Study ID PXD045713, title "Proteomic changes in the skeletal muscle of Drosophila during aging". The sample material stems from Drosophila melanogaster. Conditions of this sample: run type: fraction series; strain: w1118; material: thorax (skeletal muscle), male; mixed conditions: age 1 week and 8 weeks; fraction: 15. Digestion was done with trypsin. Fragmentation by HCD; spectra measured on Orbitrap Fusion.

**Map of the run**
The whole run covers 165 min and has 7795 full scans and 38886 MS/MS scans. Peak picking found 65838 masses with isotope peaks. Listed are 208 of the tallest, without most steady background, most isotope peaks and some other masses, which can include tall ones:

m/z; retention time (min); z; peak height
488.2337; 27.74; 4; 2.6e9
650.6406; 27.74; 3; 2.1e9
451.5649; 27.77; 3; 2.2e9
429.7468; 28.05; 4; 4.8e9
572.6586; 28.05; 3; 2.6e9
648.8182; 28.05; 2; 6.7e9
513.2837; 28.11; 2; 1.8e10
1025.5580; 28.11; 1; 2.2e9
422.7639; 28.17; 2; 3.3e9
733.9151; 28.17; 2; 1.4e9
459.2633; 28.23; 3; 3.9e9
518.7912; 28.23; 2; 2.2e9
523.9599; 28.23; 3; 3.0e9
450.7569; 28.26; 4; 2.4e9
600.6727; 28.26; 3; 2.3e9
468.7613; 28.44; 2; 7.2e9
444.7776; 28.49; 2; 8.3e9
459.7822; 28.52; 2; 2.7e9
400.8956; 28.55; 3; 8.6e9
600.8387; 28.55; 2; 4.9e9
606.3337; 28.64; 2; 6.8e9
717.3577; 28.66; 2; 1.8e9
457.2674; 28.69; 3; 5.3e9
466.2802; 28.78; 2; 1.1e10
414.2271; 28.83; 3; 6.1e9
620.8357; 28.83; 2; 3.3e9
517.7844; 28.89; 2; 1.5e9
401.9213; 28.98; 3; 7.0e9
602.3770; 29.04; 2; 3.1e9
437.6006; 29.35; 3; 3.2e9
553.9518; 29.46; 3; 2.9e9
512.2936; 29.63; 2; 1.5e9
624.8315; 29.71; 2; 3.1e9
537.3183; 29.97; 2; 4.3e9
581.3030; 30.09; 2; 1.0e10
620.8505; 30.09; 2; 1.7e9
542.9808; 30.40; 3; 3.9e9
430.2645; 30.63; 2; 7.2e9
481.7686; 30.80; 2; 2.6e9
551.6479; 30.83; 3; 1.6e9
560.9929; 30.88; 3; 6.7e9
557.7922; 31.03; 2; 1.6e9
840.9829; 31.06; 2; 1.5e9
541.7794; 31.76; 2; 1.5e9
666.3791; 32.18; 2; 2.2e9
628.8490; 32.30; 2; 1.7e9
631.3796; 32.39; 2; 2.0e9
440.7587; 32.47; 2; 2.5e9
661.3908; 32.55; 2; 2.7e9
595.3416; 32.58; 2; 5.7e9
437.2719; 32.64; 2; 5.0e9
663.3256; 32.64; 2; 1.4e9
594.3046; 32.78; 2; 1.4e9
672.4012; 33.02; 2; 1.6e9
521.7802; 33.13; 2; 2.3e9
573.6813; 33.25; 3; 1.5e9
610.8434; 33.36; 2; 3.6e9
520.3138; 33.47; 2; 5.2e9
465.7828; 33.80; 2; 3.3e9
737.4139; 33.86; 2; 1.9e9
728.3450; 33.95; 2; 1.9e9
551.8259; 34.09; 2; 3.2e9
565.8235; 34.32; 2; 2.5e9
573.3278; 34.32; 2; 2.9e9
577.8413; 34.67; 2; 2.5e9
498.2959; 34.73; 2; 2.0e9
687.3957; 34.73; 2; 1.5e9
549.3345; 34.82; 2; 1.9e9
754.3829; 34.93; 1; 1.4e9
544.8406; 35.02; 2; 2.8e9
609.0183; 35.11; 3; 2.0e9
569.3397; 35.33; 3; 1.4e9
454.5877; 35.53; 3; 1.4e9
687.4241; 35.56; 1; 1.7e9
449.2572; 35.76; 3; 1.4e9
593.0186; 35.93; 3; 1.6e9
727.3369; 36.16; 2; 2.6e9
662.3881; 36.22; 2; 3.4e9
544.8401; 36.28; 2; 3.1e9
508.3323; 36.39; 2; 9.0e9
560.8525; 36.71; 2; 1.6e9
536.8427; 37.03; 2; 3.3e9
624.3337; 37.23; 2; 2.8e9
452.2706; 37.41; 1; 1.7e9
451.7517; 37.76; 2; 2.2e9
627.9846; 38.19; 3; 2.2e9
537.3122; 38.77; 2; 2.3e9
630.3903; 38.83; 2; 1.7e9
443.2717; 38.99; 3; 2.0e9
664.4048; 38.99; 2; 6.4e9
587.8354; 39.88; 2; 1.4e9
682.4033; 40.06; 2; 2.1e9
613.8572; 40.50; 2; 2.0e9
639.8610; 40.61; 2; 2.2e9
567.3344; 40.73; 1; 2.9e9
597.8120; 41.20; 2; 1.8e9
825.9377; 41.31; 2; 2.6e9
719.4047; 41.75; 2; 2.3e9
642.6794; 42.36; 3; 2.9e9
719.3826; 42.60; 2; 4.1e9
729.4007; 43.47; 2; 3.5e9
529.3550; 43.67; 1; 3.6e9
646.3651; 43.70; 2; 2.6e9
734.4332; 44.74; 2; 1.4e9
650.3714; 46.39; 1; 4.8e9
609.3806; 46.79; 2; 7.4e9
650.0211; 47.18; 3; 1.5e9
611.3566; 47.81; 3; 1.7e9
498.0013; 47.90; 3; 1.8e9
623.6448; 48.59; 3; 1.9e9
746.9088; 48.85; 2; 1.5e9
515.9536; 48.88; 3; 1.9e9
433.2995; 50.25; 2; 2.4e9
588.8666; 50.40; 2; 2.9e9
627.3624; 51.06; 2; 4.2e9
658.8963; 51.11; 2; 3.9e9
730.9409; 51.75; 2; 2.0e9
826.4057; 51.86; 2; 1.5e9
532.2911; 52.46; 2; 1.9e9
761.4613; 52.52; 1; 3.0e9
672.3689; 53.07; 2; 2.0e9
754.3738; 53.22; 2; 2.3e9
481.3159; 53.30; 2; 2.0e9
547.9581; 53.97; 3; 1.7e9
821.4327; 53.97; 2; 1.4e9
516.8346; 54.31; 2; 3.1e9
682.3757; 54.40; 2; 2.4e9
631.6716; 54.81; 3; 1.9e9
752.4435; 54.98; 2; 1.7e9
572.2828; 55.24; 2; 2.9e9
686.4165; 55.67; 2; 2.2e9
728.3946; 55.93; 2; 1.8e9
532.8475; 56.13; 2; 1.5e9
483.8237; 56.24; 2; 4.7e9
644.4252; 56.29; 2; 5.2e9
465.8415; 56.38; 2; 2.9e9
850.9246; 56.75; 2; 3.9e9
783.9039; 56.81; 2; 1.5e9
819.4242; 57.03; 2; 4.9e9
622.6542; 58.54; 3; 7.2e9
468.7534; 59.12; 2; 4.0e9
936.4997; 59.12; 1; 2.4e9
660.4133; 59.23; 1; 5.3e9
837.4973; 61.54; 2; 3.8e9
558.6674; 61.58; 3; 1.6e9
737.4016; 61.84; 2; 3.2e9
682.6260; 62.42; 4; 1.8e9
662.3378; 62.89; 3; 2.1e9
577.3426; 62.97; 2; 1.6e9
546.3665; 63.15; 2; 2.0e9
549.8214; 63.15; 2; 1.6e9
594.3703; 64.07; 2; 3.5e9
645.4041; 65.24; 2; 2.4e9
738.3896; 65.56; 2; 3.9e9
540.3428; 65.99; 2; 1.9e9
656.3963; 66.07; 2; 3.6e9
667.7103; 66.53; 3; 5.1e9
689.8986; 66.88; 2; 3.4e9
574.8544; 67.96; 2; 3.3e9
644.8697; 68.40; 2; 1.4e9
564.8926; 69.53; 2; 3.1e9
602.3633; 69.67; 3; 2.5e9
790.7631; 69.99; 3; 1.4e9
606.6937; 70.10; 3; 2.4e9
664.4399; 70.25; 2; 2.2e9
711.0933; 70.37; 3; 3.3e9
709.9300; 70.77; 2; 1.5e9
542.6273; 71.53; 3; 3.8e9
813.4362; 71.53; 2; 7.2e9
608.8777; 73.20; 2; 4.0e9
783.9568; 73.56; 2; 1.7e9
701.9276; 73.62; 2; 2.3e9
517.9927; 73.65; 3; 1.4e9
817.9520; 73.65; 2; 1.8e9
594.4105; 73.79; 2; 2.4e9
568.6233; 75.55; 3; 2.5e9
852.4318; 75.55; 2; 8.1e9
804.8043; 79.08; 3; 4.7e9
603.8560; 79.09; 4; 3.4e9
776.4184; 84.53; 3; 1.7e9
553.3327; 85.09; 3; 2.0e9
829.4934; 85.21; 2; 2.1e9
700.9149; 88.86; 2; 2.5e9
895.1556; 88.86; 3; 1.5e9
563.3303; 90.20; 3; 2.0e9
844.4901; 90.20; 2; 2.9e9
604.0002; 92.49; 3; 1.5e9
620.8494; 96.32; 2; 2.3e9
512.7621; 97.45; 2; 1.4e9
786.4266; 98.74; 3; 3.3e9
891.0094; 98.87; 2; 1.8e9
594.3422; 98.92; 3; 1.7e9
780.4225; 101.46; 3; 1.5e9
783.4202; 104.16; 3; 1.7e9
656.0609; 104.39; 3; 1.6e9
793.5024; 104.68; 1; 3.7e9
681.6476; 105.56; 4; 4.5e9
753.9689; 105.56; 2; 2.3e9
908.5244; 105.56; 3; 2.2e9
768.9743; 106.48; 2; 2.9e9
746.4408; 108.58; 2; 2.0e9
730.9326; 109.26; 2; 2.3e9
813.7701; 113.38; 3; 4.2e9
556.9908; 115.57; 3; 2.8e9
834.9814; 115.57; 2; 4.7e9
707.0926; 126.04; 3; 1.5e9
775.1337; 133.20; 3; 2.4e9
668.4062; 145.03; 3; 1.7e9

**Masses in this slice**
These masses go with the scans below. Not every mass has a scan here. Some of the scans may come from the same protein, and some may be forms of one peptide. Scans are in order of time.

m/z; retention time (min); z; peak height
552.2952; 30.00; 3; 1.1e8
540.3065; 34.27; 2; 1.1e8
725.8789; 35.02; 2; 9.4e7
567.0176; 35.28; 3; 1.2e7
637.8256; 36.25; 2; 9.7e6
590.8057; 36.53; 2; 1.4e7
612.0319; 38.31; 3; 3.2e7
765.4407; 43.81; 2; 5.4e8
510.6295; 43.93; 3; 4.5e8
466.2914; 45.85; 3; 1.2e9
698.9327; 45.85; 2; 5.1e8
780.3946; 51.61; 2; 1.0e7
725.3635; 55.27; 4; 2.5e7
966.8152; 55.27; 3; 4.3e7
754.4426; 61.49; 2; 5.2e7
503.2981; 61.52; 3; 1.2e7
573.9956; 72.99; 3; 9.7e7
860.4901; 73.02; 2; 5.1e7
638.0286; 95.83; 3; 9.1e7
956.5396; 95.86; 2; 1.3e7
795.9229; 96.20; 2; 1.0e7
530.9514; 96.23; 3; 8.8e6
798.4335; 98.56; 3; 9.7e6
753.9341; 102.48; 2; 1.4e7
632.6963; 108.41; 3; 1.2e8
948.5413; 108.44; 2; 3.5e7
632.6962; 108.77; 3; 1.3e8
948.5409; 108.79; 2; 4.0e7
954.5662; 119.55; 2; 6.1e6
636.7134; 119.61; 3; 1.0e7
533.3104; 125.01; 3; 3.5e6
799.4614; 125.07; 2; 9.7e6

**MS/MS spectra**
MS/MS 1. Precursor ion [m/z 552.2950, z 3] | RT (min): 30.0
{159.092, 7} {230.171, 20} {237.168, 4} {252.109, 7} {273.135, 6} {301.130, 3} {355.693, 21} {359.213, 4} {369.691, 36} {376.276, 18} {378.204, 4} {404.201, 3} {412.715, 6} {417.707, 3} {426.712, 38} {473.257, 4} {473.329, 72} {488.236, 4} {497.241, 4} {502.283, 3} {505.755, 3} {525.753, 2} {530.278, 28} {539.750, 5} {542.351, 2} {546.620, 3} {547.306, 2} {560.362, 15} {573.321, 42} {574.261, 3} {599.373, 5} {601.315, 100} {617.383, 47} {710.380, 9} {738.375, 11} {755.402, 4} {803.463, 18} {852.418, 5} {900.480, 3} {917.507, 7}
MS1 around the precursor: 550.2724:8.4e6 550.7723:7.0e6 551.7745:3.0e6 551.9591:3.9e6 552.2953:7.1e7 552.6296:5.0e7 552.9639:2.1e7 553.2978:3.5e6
Identified fragments:
159.092 immonium W
230.171 tag ion
237.168 y2^2
252.109 int. HN
273.135 int. NW-CO
301.130 int. NW
359.213 b1
369.691 b6^2
376.276 y1
417.707 b7-H2O^2
426.712 b7^2
473.257 b3
473.329 y2
502.283 a4
530.278 b4
539.750 b9-NH3^2
542.351 y3-H2O
546.620 precursor-NH3^3
560.362 y3
573.321 a5
599.373 y4-H2O
601.315 b5
617.383 y4
710.380 a6
738.375 b6
803.463 y5
852.418 b7
900.480 y6-NH3
917.507 y6
Best match: [TMT6plex]-EGGGAHNWGSPK[TMT6plex]
Est. probability: 0.99
Other candidates: none found
From: FI06040p (CG11844-RB, B5RIY3)

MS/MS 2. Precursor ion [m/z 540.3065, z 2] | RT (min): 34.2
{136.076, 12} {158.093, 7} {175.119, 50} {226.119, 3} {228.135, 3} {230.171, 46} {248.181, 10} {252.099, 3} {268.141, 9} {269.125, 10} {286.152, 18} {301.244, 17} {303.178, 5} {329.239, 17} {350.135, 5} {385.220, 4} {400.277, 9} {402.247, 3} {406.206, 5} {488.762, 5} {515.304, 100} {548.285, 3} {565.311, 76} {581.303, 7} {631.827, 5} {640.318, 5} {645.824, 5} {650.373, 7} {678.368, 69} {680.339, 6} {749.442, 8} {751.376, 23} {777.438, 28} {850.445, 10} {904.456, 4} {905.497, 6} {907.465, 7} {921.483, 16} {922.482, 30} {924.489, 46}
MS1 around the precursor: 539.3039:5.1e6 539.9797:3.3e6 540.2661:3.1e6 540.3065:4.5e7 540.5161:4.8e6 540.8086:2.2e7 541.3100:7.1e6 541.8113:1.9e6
Identified fragments:
136.076 immonium Y
158.093 y1-NH3
175.119 y1
228.135 int. VQ
230.171 tag ion
286.152 y2-NH3
301.244 a1
303.178 y2
329.239 b1
350.135 int. ADY
385.220 y3-NH3
400.277 b2
402.247 y3
515.304 b3
548.285 y4-NH3
565.311 y4
650.373 a4
678.368 b4
680.339 y5
749.442 a5
751.376 y6
777.438 b5
905.497 b6
Best match: [TMT6plex]-VADYVQR
Est. probability: 0.99
Other candidates: none found
From: Ubiquitin-conjugating enzyme E2 H (UbcE2H, Q7JW03)

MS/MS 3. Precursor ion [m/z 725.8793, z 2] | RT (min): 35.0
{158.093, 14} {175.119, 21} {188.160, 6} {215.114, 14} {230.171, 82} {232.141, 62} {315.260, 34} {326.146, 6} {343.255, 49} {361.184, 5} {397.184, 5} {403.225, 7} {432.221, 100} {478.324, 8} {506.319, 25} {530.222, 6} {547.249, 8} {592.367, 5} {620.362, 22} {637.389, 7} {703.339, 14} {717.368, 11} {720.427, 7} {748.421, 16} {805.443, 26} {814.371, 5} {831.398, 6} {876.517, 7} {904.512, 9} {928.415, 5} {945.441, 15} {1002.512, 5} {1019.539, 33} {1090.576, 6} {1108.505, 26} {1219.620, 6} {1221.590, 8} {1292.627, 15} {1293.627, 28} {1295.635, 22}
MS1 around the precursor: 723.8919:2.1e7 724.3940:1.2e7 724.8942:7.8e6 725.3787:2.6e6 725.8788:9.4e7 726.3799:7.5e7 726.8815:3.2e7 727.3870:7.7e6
Identified fragments:
158.093 y1-NH3
175.119 y1
215.114 y2-NH3
230.171 tag ion
232.141 y2
315.260 a1
343.255 b1
361.184 y3
432.221 y4
478.324 a2
506.319 b2
530.222 y5-NH3
547.249 y5
592.367 a3
620.362 b3
703.339 y7
717.368 precursor-NH3^2
720.427 a4
748.421 b4
805.443 b5
814.371 y8-NH3
831.398 y8
876.517 a6
904.512 b6
928.415 y9-NH3
945.441 y9
1002.512 b7-NH3
1019.539 b7
1090.576 b8
1108.505 y10
1219.620 b9
Best match: [TMT6plex]-LYNQGVDAEGR
Est. probability: 0.99
Other candidates: none found
From: RE38146p (Dmel\CG8323, Q7JZE8)

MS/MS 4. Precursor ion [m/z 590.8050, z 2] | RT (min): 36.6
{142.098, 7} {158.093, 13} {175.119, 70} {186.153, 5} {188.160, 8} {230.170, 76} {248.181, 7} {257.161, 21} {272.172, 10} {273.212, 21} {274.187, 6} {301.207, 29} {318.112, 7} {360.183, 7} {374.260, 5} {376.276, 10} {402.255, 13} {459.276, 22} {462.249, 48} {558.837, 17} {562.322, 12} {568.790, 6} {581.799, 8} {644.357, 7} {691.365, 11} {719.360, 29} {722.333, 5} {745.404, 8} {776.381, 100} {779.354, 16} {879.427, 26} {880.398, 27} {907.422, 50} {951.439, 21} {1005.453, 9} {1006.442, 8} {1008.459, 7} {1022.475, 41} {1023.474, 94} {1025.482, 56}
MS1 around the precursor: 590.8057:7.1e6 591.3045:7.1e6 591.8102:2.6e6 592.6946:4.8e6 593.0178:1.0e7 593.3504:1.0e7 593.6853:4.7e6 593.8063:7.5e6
Identified fragments:
158.093 y1-NH3
175.119 y1
230.170 tag ion
257.161 y2-NH3
273.212 a1
274.187 y2
301.207 b1
318.112 int. GME
374.260 a2
402.255 b2
459.276 b3
462.249 y4
581.799 precursor-H2O^2
691.365 a5
719.360 b5
722.333 y6
776.381 b6
779.354 y7
879.427 a7
880.398 y8
907.422 b7
Best match: [TMT6plex]-ATGMEGMVR
Est. probability: 0.99
Other candidates: none found
From: Enhancer of mRNA-decapping protein 4 homolog (Ge-1, Q9VKK1)

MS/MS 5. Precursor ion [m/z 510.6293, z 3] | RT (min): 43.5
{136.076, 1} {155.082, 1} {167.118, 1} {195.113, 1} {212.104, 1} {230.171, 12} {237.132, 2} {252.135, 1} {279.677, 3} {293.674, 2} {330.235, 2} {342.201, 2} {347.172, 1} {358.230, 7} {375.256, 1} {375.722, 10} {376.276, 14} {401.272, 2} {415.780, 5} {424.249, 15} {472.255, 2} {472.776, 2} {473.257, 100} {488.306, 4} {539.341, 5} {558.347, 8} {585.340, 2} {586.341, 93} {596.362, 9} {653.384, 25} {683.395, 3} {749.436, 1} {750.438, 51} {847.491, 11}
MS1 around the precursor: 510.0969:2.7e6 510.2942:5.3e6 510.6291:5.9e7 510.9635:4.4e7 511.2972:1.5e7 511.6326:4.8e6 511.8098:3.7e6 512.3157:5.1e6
Identified fragments:
136.076 immonium Y
155.082 int. PG
167.118 int. PP-CO
195.113 int. PP
212.104 int. PGG
230.171 tag ion
252.135 int. PPG
330.235 a1
358.230 b1
375.722 y5^2
376.276 y1
424.249 y6^2
472.776 y7^2
473.257 b2
539.341 y2
558.347 a3
586.341 b3
596.362 y3
653.384 y4
683.395 b4
750.438 y5
847.491 y6
Best match: [TMT6plex]-QDLPPPGGYK[TMT6plex]
Est. probability: 0.99
Other candidates: none found
From: NADH dehydrogenase [ubiquinone] 1 alpha subcomplex subunit 13 (ND-B16.6, Q9W402)

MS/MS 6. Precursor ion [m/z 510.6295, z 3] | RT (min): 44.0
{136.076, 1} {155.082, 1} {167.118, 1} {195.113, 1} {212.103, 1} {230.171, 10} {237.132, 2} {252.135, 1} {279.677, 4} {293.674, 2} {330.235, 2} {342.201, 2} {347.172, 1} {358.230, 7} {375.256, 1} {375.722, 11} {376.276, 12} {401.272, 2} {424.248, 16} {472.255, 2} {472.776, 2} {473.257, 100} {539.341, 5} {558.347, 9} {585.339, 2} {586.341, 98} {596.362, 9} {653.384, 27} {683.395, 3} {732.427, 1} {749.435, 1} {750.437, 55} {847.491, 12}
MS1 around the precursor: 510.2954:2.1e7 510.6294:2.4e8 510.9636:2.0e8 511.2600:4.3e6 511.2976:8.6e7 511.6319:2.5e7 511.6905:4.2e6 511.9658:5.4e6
The same precursor as scan 5. The peaks in common include scan 5's y2, y3, y4, y5, y5^2, y6, y6^2 and y7^2.
Identified fragments:
136.076 immonium Y
155.082 int. PG
167.118 int. PP-CO
195.113 int. PP
212.103 int. PGG
230.171 tag ion
252.135 int. PPG
330.235 a1
358.230 b1
375.722 y5^2
376.276 y1
424.248 y6^2
472.776 y7^2
473.257 b2
539.341 y2
558.347 a3
586.341 b3
596.362 y3
653.384 y4
683.395 b4
750.437 y5
847.491 y6
Best match: [TMT6plex]-QDLPPPGGYK[TMT6plex]
Est. probability: 0.99
Other candidates: none found
From: NADH dehydrogenase [ubiquinone] 1 alpha subcomplex subunit 13 (ND-B16.6, Q9W402)

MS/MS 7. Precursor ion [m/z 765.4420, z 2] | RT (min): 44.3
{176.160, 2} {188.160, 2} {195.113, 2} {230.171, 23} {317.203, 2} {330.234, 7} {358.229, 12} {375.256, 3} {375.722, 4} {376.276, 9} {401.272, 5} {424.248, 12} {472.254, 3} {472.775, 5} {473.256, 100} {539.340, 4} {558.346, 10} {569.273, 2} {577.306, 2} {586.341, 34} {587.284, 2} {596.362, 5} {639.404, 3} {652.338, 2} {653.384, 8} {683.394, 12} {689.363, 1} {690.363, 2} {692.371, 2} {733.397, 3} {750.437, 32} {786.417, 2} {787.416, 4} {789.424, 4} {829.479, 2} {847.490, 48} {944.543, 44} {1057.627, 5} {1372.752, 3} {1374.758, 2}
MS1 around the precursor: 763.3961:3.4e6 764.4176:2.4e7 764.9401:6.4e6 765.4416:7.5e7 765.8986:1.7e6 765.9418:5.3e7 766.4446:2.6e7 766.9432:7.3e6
The same neutral mass as scan 6, at another charge and at about the same time. Recurring here: scan 6's y2, y3, y4, y5, y5^2, y6, y6^2 and y7^2.
Identified fragments:
195.113 int. PP
230.171 tag ion
330.234 a1
358.229 b1
375.722 y5^2
376.276 y1
424.248 y6^2
472.775 y7^2
473.256 b2
539.340 y2
558.346 a3
569.273 int. PPPGGY
586.341 b3
596.362 y3
653.384 y4
683.394 b4
750.437 y5
847.490 y6
944.543 y7
1057.627 y8
Best match: [TMT6plex]-QDLPPPGGYK[TMT6plex]
Est. probability: 0.99
Other candidates: none found
From: NADH dehydrogenase [ubiquinone] 1 alpha subcomplex subunit 13 (ND-B16.6, Q9W402)

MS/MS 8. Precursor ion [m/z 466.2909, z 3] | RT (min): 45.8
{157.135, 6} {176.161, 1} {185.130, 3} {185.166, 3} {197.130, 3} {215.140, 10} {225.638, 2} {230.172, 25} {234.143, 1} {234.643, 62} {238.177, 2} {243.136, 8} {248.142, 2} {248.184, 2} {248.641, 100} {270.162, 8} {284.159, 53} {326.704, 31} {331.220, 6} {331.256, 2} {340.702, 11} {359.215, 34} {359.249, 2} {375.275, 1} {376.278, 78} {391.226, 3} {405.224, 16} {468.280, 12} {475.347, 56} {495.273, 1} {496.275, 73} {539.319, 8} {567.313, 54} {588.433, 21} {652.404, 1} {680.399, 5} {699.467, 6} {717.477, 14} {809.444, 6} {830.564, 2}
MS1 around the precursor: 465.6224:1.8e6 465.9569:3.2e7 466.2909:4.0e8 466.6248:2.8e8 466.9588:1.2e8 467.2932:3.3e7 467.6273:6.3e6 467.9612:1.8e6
Identified fragments:
157.135 int. AI-CO
185.130 int. AI
215.140 int. IE-CO
230.172 tag ion
238.177 y2^2
243.136 int. IE
248.641 b2^2
284.159 b3^2
331.220 a1
340.702 b4^2
359.215 b1
359.249 y1-NH3
376.278 y1
405.224 b5^2
468.280 a2
475.347 y2
496.275 b2
539.319 a3
567.313 b3
588.433 y3
652.404 a4
680.399 b4
699.467 y4-H2O
717.477 y4
809.444 b5
830.564 y5
Best match: [TMT6plex]-EHAIELVK[TMT6plex]
Est. probability: 0.99
Other candidates: none found
From: General odorant-binding protein 19d (Obp19d, P54192)

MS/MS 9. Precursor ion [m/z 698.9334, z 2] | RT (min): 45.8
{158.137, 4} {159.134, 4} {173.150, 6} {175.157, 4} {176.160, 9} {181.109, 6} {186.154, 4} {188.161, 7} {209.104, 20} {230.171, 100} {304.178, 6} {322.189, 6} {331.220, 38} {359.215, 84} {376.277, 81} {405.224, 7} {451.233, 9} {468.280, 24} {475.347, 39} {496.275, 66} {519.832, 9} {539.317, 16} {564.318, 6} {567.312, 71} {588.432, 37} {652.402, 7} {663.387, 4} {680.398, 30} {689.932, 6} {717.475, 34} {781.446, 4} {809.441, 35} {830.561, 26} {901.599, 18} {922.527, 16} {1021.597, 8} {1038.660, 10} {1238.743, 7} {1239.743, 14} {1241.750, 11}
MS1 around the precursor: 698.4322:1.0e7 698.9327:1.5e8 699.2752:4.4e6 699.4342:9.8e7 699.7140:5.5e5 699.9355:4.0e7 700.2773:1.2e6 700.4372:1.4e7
The same neutral mass as scan 8, at another charge and at about the same time. Shared peaks include that scan's b4, b5, b5^2, y1, y2, y3, y4 and y5.
Identified fragments:
181.109 int. HA-CO
209.104 int. HA
230.171 tag ion
322.189 int. HAI
331.220 a1
359.215 b1
376.277 y1
405.224 b5^2
451.233 int. HAIE
468.280 a2
475.347 y2
496.275 b2
519.832 y7^2
539.317 a3
567.312 b3
588.432 y3
652.402 a4
680.398 b4
689.932 precursor-H2O^2
717.475 y4
781.446 a5
809.441 b5
830.561 y5
901.599 y6
922.527 b6
1021.597 b7
1038.660 y7
Best match: [TMT6plex]-EHAIELVK[TMT6plex]
Est. probability: 0.99
Other candidates: none found
From: General odorant-binding protein 19d (Obp19d, P54192)

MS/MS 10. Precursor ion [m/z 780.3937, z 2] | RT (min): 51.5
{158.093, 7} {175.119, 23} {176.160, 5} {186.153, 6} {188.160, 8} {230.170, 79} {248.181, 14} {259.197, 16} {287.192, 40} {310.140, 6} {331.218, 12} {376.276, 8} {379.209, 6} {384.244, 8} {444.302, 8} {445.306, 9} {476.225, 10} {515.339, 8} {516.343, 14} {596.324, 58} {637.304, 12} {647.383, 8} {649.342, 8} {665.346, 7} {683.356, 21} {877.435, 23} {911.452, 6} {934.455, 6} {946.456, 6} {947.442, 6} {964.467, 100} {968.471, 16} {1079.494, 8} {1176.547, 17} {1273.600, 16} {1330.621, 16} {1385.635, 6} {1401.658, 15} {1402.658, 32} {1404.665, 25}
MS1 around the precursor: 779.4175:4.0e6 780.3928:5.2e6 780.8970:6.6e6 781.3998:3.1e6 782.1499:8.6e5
Identified fragments:
158.093 y1-NH3
175.119 y1
230.170 tag ion
259.197 a1
287.192 b1
310.140 int. PPD
379.209 y3
384.244 b2
476.225 y4-NH3
596.324 b4
637.304 y12^2
649.342 y6
665.346 b5-H2O
683.356 b5
877.435 y8
911.452 b7
946.456 y9-H2O
947.442 y9-NH3
964.467 y9
968.471 b8
1079.494 y10
1176.547 y11
1273.600 y12
Best match: [TMT6plex]-GPPDSPMGVNGFR
Est. probability: 0.99
Other candidates: none found
From: Factor of interpulse interval (fipi, Q9VR25)

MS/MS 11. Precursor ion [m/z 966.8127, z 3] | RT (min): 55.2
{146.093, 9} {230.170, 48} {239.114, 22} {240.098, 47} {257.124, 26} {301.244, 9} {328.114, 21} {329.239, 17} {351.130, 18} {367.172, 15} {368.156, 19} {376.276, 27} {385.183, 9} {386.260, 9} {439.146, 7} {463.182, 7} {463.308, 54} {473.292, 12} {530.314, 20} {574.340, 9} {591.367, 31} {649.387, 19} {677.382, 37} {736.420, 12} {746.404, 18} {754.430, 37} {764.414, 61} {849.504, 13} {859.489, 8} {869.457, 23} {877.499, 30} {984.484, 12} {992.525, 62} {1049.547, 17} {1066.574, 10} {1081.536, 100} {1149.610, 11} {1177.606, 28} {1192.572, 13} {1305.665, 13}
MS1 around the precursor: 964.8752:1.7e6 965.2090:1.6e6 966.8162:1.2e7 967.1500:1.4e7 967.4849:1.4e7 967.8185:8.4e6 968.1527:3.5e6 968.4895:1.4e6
Identified fragments:
230.170 tag ion
257.124 int. QQ
301.244 a1
328.114 int. PDD
329.239 b1
376.276 y1
385.183 int. QQQ
386.260 b2
463.308 y2
473.292 b3
530.314 b4
574.340 y3-NH3
591.367 y3
649.387 a5
677.382 b5
736.420 y4-H2O
746.404 b6-H2O
754.430 y4
764.414 b6
849.504 a7
859.489 b7-H2O
869.457 y5
877.499 b7
984.484 y6
992.525 b8
1049.547 b9
1081.536 y7
1149.610 a10
1177.606 b10
1192.572 y8-NH3
1305.665 b11
Best match: [TMT6plex]-VGSGFSIDGQQQQQQPDDYQSK[TMT6plex]
Est. probability: 0.99
Other candidates: none found
From: Protein lingerer (lig, Q86S05)

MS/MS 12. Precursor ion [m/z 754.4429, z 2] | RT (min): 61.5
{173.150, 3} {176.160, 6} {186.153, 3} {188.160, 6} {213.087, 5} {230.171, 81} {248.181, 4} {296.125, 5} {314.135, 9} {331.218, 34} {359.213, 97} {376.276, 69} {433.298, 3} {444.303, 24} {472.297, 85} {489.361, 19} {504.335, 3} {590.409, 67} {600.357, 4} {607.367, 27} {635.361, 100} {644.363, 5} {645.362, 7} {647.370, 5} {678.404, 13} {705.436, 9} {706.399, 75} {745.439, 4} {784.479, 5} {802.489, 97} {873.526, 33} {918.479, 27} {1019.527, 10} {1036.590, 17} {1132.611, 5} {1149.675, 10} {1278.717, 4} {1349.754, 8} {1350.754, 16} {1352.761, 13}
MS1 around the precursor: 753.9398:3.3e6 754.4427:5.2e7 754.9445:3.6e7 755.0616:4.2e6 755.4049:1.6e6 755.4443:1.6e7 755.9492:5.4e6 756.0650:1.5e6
Identified fragments:
213.087 int. PD
230.171 tag ion
296.125 int. PDT-H2O
314.135 int. PDT
331.218 a1
359.213 b1
376.276 y1
444.303 a2
472.297 b2
489.361 y2
590.409 y3
607.367 a3
635.361 b3
678.404 a4
705.436 y4
706.399 b4
745.439 precursor-H2O^2
784.479 y5-H2O
802.489 y5
873.526 y6
918.479 b6
1019.527 b7
1036.590 y7
1132.611 b8
1149.675 y8
Best match: [TMT6plex]-ELYAPDTIK[TMT6plex]
Est. probability: 0.99
Other candidates: none found
From: Myosin heavy chain 95F (jar, Q01989)

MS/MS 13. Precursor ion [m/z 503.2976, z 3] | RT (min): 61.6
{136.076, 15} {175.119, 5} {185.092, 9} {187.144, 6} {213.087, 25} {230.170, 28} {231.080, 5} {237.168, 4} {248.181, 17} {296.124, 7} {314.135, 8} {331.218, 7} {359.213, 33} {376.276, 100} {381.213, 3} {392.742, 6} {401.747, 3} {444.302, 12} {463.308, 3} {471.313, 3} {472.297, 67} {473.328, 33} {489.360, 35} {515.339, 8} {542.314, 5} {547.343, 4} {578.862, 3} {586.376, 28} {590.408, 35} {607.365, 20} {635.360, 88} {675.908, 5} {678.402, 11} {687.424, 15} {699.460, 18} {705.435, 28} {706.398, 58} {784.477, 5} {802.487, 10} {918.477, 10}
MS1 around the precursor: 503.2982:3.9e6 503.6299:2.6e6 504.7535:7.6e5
Same neutral mass as scan 12, at another charge and at about the same time. The peaks in common include scan 12's b3, b4, b6, y1, y2, y3, y4 and y5.
Identified fragments:
136.076 immonium Y
185.092 int. PD-CO
213.087 int. PD
230.170 tag ion
296.124 int. PDT-H2O
314.135 int. PDT
331.218 a1
359.213 b1
376.276 y1
392.742 y5-H2O^2
401.747 y5^2
444.302 a2
472.297 b2
489.360 y2
590.408 y3
607.365 a3
635.360 b3
678.402 a4
687.424 y4-H2O
705.435 y4
706.398 b4
784.477 y5-H2O
802.487 y5
918.477 b6
Best match: [TMT6plex]-ELYAPDTIK[TMT6plex]
Est. probability: 0.99
Other candidates: none found
From: Myosin heavy chain 95F (jar, Q01989)

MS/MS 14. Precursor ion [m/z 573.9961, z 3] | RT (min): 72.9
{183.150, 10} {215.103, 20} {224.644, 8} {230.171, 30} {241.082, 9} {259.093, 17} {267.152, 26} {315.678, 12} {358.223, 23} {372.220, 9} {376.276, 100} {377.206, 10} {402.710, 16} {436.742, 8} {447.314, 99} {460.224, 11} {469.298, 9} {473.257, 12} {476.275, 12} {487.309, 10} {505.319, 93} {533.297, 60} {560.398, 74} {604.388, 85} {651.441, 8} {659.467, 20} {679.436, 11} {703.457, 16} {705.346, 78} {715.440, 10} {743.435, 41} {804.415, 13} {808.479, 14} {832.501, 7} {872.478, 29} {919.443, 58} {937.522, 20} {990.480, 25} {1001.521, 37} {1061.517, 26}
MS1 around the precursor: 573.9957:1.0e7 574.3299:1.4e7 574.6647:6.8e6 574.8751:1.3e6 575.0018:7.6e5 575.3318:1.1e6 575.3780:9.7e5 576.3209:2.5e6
Identified fragments:
215.103 int. VD
230.171 tag ion
376.276 y1
447.314 y2
473.257 b2
560.398 y3
659.467 y4
705.346 b4
804.415 b5
919.443 b6
990.480 b7
1061.517 b8
Best match: [TMT6plex]-QDTMVDAAVLAK[TMT6plex]
Est. probability: 0.99
Other candidates: none found
From: Isoform A of Arginine kinase 1 (Argk1, P48610-2) (or a close relative)

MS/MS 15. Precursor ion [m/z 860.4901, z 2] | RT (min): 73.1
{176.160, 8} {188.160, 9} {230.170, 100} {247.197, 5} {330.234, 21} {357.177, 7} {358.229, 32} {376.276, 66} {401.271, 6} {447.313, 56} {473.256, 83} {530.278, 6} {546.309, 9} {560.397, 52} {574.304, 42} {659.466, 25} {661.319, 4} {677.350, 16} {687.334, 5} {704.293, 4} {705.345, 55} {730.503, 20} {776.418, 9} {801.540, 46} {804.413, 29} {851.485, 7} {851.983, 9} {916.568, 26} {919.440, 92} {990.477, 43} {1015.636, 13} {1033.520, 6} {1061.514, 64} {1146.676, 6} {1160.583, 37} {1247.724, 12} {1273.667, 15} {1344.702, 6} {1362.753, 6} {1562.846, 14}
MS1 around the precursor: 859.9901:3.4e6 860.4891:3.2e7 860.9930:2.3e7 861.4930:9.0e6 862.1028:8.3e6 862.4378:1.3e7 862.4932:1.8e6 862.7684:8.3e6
Same neutral mass as scan 14, in a different charge state and at about the same time. The peaks in common include scan 14's b5, b6, b7, b8, y1, y2, y3 and y4.
Identified fragments:
230.170 tag ion
330.234 a1
357.177 int. VDAA
358.229 b1
376.276 y1
401.271 y6^2
447.313 y2
473.256 b2
546.309 a3
560.397 y3
574.304 b3
659.466 y4
677.350 a4
687.334 b4-H2O
705.345 b4
730.503 y5
776.418 a5
801.540 y6
804.413 b5
851.485 precursor-H2O^2
851.983 precursor-NH3^2
916.568 y7
919.440 b6
990.477 b7
1015.636 y8
1033.520 a8
1061.514 b8
1146.676 y9
1160.583 b9
1247.724 y10
1273.667 b10
1344.702 b11
1362.753 y11
Best match: [TMT6plex]-QDTMVDAAVLAK[TMT6plex]
Est. probability: 0.99
Other candidates: none found
From: Isoform A of Arginine kinase 1 (Argk1, P48610-2) (or a close relative)

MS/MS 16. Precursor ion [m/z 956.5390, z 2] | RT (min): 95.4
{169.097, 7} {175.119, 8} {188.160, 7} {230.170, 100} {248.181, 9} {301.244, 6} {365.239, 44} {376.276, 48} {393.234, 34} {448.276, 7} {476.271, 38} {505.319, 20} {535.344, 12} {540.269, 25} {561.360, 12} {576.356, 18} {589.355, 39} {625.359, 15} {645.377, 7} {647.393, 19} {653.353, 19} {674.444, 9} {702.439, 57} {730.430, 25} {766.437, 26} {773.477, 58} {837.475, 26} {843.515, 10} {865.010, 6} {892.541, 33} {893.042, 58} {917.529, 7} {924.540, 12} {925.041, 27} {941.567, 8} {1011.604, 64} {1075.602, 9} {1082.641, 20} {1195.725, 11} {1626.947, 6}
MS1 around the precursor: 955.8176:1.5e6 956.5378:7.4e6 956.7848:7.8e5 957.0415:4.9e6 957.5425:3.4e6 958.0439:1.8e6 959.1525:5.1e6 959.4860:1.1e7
Identified fragments:
230.170 tag ion
365.239 a1
376.276 y1
393.234 b1
476.271 b2-CH4SO
505.319 y2
540.269 b2
576.356 y3
589.355 b3-CH4SO
625.359 a3
647.393 y4
653.353 b3
702.439 b4-CH4SO
730.430 y5-CH4SO
766.437 b4
773.477 b5-CH4SO
837.475 b5
843.515 y6-CH4SO
924.540 precursor-CH4SO^2
925.041 precursor-CH4SO^2+i
941.567 b7-CH4SO
1011.604 y8-CH4SO
1075.602 y8
1082.641 y9-CH4SO
1195.725 y10-CH4SO
Best match: [TMT6plex]-YM[Oxidation]ILAPAIM[Oxidation]AAEK[TMT6plex]
Est. probability: 0.99
Other candidates: none found
From: Isoform 11e of Myosin heavy chain, muscle (Mhc, P05661-13)

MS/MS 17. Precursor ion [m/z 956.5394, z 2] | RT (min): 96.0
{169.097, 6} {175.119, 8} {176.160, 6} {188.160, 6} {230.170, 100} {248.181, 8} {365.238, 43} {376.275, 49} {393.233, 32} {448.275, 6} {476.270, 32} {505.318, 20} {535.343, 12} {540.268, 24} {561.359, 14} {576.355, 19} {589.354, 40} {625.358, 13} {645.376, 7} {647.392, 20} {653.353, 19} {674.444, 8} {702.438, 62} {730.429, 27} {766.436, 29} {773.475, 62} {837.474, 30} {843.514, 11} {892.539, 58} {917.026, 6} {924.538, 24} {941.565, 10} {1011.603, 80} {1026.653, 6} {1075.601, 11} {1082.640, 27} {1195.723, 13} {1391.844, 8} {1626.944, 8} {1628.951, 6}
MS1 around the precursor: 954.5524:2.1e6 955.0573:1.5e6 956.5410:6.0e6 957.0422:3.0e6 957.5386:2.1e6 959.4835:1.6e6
Same precursor as scan 16. Shared peaks include scan 16's b3, b4, b5, y1, y2, y3, y4 and y8.
Identified fragments:
230.170 tag ion
365.238 a1
376.275 y1
393.233 b1
476.270 b2-CH4SO
505.318 y2
540.268 b2
576.355 y3
589.354 b3-CH4SO
625.358 a3
647.392 y4
653.353 b3
702.438 b4-CH4SO
730.429 y5-CH4SO
766.436 b4
773.475 b5-CH4SO
837.474 b5
843.514 y6-CH4SO
924.538 precursor-CH4SO^2
941.565 b7-CH4SO
1011.603 y8-CH4SO
1075.601 y8
1082.640 y9-CH4SO
1195.723 y10-CH4SO
Best match: [TMT6plex]-YM[Oxidation]ILAPAIM[Oxidation]AAEK[TMT6plex]
Est. probability: 0.99
Other candidates: none found
From: Isoform 11e of Myosin heavy chain, muscle (Mhc, P05661-13)

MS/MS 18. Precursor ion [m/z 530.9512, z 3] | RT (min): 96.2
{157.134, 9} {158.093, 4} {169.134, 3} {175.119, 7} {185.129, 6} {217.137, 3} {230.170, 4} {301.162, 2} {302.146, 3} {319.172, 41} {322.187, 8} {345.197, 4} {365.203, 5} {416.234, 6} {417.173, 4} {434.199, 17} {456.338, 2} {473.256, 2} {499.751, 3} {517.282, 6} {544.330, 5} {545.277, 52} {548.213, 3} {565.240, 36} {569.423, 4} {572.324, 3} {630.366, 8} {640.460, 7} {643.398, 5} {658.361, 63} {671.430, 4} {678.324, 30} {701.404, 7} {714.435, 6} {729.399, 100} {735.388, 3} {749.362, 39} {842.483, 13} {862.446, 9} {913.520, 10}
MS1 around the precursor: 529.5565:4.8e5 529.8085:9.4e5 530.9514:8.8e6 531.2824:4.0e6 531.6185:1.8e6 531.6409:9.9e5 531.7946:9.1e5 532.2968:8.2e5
Identified fragments:
157.134 int. LA-CO
158.093 y1-NH3
175.119 y1
185.129 int. LA
230.170 tag ion
301.162 y3-H2O
302.146 y3-NH3
319.172 y3
345.197 b1
416.234 b2
417.173 y4-NH3
434.199 y4
517.282 a3
545.277 b3
548.213 y5-NH3
565.240 y5
630.366 a4
658.361 b4
678.324 y6
701.404 a5
729.399 b5
749.362 y7
842.483 b6
862.446 y8
913.520 b7
Best match: [TMT6plex]-DAELAIALMDGSR
Est. probability: 0.99
Other candidates: none found
From: FI21236p1 (rump, Q9VHC7)

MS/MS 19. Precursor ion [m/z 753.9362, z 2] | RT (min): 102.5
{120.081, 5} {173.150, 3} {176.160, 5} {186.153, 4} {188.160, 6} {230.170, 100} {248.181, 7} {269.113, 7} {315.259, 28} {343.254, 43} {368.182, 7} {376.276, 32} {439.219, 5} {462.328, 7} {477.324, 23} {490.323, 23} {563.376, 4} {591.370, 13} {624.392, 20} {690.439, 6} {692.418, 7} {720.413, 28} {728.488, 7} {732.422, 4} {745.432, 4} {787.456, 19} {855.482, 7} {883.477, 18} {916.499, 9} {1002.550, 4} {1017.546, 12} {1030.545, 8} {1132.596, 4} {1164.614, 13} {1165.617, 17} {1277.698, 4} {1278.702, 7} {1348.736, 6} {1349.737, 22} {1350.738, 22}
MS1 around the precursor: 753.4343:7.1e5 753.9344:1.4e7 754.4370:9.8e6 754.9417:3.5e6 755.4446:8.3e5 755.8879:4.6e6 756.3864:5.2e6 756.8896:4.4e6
Identified fragments:
120.081 immonium F
230.170 tag ion
315.259 a1
343.254 b1
376.276 y1
462.328 a2
477.324 y2
490.323 b2
563.376 a3
591.370 b3
624.392 y3
692.418 a4
720.413 b4
787.456 y4
855.482 a5
883.477 b5
916.499 y5
1002.550 a6
1017.546 y6
1030.545 b6
1164.614 y7
1165.617 y7+i
Best match: [TMT6plex]-LFTEYFTK[TMT6plex]
Est. probability: 0.99
Other candidates: none found
From: GM08242p (Hydr1, Q95S61)

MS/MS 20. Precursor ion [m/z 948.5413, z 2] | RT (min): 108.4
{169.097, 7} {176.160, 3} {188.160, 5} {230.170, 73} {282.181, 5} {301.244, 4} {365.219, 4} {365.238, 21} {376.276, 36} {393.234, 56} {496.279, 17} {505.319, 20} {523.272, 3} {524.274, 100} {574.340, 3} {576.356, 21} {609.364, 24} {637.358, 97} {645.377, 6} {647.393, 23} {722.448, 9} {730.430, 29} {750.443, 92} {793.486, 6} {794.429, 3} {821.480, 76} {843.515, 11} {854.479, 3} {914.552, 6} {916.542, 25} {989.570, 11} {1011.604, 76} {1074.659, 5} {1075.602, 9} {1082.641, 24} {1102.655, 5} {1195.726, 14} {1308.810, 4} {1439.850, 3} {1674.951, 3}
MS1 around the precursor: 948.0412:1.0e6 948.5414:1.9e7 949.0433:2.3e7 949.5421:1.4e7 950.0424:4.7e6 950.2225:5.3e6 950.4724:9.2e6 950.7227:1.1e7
Against scan 16, the neutral mass is about 16.00 Da lighter. Recurring here: scan 16's b1, y1, y2, y3, y4 and y8. Moved by the same mass: scan 16's b2 to 524.274, b3 to 637.358, b4 to 750.443, b5 to 821.480.
Identified fragments:
169.097 int. AP
230.170 tag ion
282.181 int. LAP
365.238 a1
376.276 y1
393.234 b1
496.279 a2
505.319 y2
524.274 b2
576.356 y3
609.364 a3
637.358 b3
647.393 y4
722.448 a4
730.430 y5-CH4SO
750.443 b4
793.486 a5
794.429 y5
821.480 b5
843.515 y6-CH4SO
914.552 y7-CH4SO
916.542 precursor-CH4SO^2
989.570 b7
1011.604 y8-CH4SO
1074.659 a8
1075.602 y8
1082.641 y9-CH4SO
1102.655 b8
1195.726 y10-CH4SO
1308.810 y11-CH4SO
1439.850 y12-CH4SO
Best match: [TMT6plex]-YMILAPAIM[Oxidation]AAEK[TMT6plex]
Est. probability: 0.99
Other candidates: none found
From: Isoform 11e of Myosin heavy chain, muscle (Mhc, P05661-13)

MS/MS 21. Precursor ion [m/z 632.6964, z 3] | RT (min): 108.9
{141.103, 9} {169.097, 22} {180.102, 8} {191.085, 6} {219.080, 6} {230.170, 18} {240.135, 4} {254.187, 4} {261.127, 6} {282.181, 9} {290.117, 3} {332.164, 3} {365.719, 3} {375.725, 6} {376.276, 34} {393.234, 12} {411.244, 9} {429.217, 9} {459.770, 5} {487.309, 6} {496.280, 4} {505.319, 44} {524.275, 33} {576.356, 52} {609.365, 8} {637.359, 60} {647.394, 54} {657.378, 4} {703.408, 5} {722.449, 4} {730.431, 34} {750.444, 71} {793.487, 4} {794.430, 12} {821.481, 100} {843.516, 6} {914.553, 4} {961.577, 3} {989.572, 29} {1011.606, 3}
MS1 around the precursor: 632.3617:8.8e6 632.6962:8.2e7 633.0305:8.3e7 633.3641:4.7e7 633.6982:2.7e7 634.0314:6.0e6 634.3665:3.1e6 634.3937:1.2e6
The same neutral mass as scan 20, in a different charge state. Shared peaks include that scan's b4, b5, b7, y1, y2, y3, y4 and y5.
Identified fragments:
141.103 int. AP-CO
169.097 int. AP
191.085 int. M[Oxidation]A-CO
219.080 int. M[Oxidation]A
230.170 tag ion
240.135 int. APA
261.127 int. IM[Oxidation]
282.181 int. LAP
290.117 int. M[Oxidation]AA
332.164 int. AIM[Oxidation]
376.276 y1
393.234 b1
429.217 int. PAIM[Oxidation]
487.309 y2-H2O
496.280 a2
505.319 y2
524.275 b2
576.356 y3
609.365 a3
637.359 b3
647.394 y4
722.449 a4
730.431 y5-CH4SO
750.444 b4
793.487 a5
794.430 y5
821.481 b5
843.516 y6-CH4SO
914.553 y7-CH4SO
961.577 a7
989.572 b7
1011.606 y8-CH4SO
Best match: [TMT6plex]-YMILAPAIM[Oxidation]AAEK[TMT6plex]
Est. probability: 0.99
Other candidates: none found
From: Isoform 11e of Myosin heavy chain, muscle (Mhc, P05661-13)

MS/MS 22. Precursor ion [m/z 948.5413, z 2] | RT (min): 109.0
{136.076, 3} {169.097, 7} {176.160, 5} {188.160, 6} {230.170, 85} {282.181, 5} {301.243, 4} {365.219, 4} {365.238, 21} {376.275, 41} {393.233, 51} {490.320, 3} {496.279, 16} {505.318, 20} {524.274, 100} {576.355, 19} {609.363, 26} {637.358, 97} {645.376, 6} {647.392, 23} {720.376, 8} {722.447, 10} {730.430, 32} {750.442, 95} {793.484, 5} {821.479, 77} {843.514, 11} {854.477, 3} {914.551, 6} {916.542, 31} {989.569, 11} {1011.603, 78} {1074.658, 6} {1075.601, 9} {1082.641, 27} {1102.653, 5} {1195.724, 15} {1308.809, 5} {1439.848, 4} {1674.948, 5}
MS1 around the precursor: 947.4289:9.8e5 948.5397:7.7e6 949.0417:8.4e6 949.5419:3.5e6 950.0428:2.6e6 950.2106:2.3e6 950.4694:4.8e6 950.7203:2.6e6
Same precursor as scan 20. Shared peaks include scan 20's b5, b7, b8, y1, y2, y3, y4 and y8.
Identified fragments:
136.076 immonium Y
169.097 int. AP
230.170 tag ion
282.181 int. LAP
365.238 a1
376.275 y1
393.233 b1
496.279 a2
505.318 y2
524.274 b2
576.355 y3
609.363 a3
637.358 b3
647.392 y4
722.447 a4
730.430 y5-CH4SO
750.442 b4
793.484 a5
821.479 b5
843.514 y6-CH4SO
914.551 y7-CH4SO
916.542 precursor-CH4SO^2
989.569 b7
1011.603 y8-CH4SO
1074.658 a8
1075.601 y8
1082.641 y9-CH4SO
1102.653 b8
1195.724 y10-CH4SO
1308.809 y11-CH4SO
1439.848 y12-CH4SO
Best match: [TMT6plex]-YMILAPAIM[Oxidation]AAEK[TMT6plex]
Est. probability: 0.99
Other candidates: none found
From: Isoform 11e of Myosin heavy chain, muscle (Mhc, P05661-13)

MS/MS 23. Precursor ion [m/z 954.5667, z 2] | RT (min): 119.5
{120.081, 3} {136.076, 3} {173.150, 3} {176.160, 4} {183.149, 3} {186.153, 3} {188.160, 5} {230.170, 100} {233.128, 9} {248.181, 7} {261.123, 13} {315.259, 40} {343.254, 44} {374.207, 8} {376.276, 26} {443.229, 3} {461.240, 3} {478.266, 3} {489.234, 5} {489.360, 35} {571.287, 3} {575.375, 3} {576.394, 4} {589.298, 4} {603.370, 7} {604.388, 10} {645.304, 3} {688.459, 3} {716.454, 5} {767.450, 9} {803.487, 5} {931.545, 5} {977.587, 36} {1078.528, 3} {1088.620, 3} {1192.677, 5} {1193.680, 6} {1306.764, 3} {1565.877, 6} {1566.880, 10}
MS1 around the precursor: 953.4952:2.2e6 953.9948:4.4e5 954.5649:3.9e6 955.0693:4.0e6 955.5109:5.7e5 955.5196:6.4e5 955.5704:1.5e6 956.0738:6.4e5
Identified fragments:
136.076 immonium Y
230.170 tag ion
233.128 int. PY-CO
261.123 int. PY
315.259 a1
343.254 b1
374.207 int. PYL
376.276 y1
461.240 int. PYLS
489.234 int. PLYD
489.360 y2
575.375 a3
589.298 int. PYLSQ
603.370 b3
604.388 y3
688.459 a4
716.454 b4
767.450 y4
803.487 b5
931.545 b6
977.587 y6
1088.620 y7-NH3
1192.677 y8
1193.680 y8+i
1565.877 y11
1566.880 y11+i
Best match: [TMT6plex]-IPYLSQPLYDLK[TMT6plex]
Est. probability: 0.99
Other candidates: none found
From: Poly(U)-binding-splicing factor hfp (hfp, Q8T6B9)

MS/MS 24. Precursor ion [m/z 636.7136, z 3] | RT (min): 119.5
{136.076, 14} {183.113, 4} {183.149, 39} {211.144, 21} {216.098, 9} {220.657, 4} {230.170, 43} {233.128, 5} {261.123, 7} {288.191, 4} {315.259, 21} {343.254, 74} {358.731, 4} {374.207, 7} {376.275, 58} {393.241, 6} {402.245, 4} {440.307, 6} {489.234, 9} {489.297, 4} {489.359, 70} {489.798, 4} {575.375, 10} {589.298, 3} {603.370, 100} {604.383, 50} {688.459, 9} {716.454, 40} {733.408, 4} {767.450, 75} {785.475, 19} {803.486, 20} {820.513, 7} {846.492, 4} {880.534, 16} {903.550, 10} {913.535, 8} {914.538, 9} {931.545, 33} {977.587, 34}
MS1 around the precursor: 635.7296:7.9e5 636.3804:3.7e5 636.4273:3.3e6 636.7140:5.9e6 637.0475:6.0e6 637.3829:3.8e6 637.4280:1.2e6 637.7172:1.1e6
The same neutral mass as scan 23, in a different charge state and at about the same time. The peaks in common include scan 23's b4, b5, b6, y1, y2, y3, y4 and y6.
Identified fragments:
136.076 immonium Y
183.149 int. PL-CO
211.144 int. PL
216.098 int. SQ
230.170 tag ion
233.128 int. PY-CO
261.123 int. PY
315.259 a1
343.254 b1
374.207 int. PYL
376.275 y1
440.307 b2
489.234 int. PLYD
489.297 y6^2
489.359 y2
489.798 y6^2+i
575.375 a3
589.298 int. PYLSQ
603.370 b3
604.383 y3
688.459 a4
716.454 b4
767.450 y4
785.475 b5-H2O
803.486 b5
880.534 y5
903.550 a6
913.535 b6-H2O
914.538 b6-H2O+i
931.545 b6
977.587 y6
Best match: [TMT6plex]-IPYLSQPLYDLK[TMT6plex]
Est. probability: 0.99
Other candidates: none found
From: Poly(U)-binding-splicing factor hfp (hfp, Q8T6B9)

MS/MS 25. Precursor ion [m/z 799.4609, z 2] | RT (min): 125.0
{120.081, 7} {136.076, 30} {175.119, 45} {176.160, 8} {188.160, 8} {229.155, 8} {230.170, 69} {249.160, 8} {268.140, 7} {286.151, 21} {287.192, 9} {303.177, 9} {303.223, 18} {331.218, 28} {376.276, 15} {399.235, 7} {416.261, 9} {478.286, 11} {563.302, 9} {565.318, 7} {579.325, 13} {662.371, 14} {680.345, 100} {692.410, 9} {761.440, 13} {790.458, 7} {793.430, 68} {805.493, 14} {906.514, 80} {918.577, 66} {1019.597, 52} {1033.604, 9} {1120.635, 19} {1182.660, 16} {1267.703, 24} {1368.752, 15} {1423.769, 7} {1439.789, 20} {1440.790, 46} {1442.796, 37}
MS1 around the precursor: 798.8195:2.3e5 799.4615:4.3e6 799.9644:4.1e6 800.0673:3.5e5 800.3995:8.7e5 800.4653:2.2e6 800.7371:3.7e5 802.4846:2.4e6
Identified fragments:
120.081 immonium F
136.076 immonium Y
175.119 y1
230.170 tag ion
286.151 y2-NH3
303.177 y2
303.223 a1
331.218 b1
399.235 y3-NH3
416.261 y3
478.286 b2
565.318 b3
579.325 y4
680.345 b4
692.410 y5
790.458 precursor-H2O^2
793.430 b5
805.493 y6
906.514 b6
918.577 y7
1019.597 b7
1033.604 y8
1120.635 y9
1182.660 b8
1267.703 y10
Best match: [TMT6plex]-TFSDILLYIQR
Est. probability: 0.99
Other candidates: none found
From: Eukaryotic translation initiation factor 3 subunit L (eIF3l, Q9VTU4)

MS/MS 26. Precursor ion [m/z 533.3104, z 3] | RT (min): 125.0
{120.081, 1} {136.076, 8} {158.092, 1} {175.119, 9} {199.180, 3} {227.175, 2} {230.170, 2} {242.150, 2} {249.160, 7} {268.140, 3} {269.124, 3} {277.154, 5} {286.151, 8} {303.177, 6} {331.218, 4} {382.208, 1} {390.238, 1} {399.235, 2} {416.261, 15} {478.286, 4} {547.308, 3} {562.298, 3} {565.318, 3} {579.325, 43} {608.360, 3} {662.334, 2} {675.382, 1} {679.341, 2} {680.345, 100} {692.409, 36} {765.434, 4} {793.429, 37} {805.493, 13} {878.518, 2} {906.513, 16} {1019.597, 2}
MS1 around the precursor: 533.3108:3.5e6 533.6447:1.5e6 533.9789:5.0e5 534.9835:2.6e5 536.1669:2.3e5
The same neutral mass as scan 25, at another charge and at about the same time. The peaks in common include that scan's b6, b7, y1, y2, y3, y4, y5 and y6.
Identified fragments:
120.081 immonium F
136.076 immonium Y
158.092 y1-NH3
175.119 y1
199.180 int. IL-CO
227.175 int. IL
230.170 tag ion
242.150 int. IQ
249.160 int. LY-CO
277.154 int. LY
286.151 y2-NH3
303.177 y2
331.218 b1
390.238 int. LLY
399.235 y3-NH3
416.261 y3
478.286 b2
547.308 b3-H2O
562.298 y4-NH3
565.318 b3
579.325 y4
662.334 b4-H2O
675.382 y5-NH3
680.345 b4
692.409 y5
765.434 a5
793.429 b5
805.493 y6
878.518 a6
906.513 b6
1019.597 b7
Best match: [TMT6plex]-TFSDILLYIQR
Est. probability: 0.99
Other candidates: none found
From: Eukaryotic translation initiation factor 3 subunit L (eIF3l, Q9VTU4)

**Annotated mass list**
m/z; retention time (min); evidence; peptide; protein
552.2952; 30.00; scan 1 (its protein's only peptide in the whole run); [TMT6plex]-EGGGAHNWGSPK[TMT6plex]; FI06040p (B5RIY3) (rests on one peptide)
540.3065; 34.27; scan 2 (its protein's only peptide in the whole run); [TMT6plex]-VADYVQR; UbcE2H (rests on one peptide)
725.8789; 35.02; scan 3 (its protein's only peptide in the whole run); [TMT6plex]-LYNQGVDAEGR; RE38146p (Q7JZE8) (rests on one peptide)
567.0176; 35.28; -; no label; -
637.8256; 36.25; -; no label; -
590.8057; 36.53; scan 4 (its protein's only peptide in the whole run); [TMT6plex]-ATGMEGMVR; Ge-1 (rests on one peptide)
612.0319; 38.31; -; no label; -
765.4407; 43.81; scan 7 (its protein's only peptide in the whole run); [TMT6plex]-QDLPPPGGYK[TMT6plex]; ND-B16.6 (rests on one peptide)
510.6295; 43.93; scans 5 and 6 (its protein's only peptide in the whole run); [TMT6plex]-QDLPPPGGYK[TMT6plex]; ND-B16.6 (rests on one peptide)
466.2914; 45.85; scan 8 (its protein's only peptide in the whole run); [TMT6plex]-EHAIELVK[TMT6plex]; Obp19d (rests on one peptide)
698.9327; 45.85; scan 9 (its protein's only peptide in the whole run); [TMT6plex]-EHAIELVK[TMT6plex]; Obp19d (rests on one peptide)
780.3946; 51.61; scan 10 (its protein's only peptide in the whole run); [TMT6plex]-GPPDSPMGVNGFR; fipi (rests on one peptide)
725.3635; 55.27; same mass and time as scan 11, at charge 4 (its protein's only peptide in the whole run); [TMT6plex]-VGSGFSIDGQQQQQQPDDYQSK[TMT6plex]; lig (rests on one peptide)
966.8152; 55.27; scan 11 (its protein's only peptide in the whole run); [TMT6plex]-VGSGFSIDGQQQQQQPDDYQSK[TMT6plex]; lig (rests on one peptide)
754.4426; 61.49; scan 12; [TMT6plex]-ELYAPDTIK[TMT6plex]; jar
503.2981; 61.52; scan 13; [TMT6plex]-ELYAPDTIK[TMT6plex]; jar
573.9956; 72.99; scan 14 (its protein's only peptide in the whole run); [TMT6plex]-QDTMVDAAVLAK[TMT6plex]; Argk1 (or a close relative) (rests on one peptide)
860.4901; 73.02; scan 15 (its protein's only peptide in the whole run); [TMT6plex]-QDTMVDAAVLAK[TMT6plex]; Argk1 (or a close relative) (rests on one peptide)
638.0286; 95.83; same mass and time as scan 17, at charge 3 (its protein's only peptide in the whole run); [TMT6plex]-YM[Oxidation]ILAPAIM[Oxidation]AAEK[TMT6plex]; Mhc (rests on one peptide)
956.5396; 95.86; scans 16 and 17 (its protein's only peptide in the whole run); [TMT6plex]-YM[Oxidation]ILAPAIM[Oxidation]AAEK[TMT6plex]; Mhc (rests on one peptide)
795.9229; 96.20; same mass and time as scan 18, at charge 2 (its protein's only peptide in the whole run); [TMT6plex]-DAELAIALMDGSR; rump (rests on one peptide)
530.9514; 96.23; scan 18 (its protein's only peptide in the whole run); [TMT6plex]-DAELAIALMDGSR; rump (rests on one peptide)
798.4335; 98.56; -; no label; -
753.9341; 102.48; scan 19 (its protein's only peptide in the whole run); [TMT6plex]-LFTEYFTK[TMT6plex]; Hydr1 (rests on one peptide)
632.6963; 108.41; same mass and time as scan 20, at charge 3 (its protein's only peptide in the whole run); [TMT6plex]-YMILAPAIM[Oxidation]AAEK[TMT6plex]; Mhc (rests on one peptide)
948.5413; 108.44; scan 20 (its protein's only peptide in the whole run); [TMT6plex]-YMILAPAIM[Oxidation]AAEK[TMT6plex]; Mhc (rests on one peptide)
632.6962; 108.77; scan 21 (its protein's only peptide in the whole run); [TMT6plex]-YMILAPAIM[Oxidation]AAEK[TMT6plex]; Mhc (rests on one peptide)
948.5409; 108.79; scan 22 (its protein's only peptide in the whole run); [TMT6plex]-YMILAPAIM[Oxidation]AAEK[TMT6plex]; Mhc (rests on one peptide)
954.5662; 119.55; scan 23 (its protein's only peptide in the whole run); [TMT6plex]-IPYLSQPLYDLK[TMT6plex]; hfp (rests on one peptide)
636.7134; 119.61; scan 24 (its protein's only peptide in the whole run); [TMT6plex]-IPYLSQPLYDLK[TMT6plex]; hfp (rests on one peptide)
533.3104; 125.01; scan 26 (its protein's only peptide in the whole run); [TMT6plex]-TFSDILLYIQR; eIF3l (rests on one peptide)
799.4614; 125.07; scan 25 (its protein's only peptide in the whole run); [TMT6plex]-TFSDILLYIQR; eIF3l (rests on one peptide)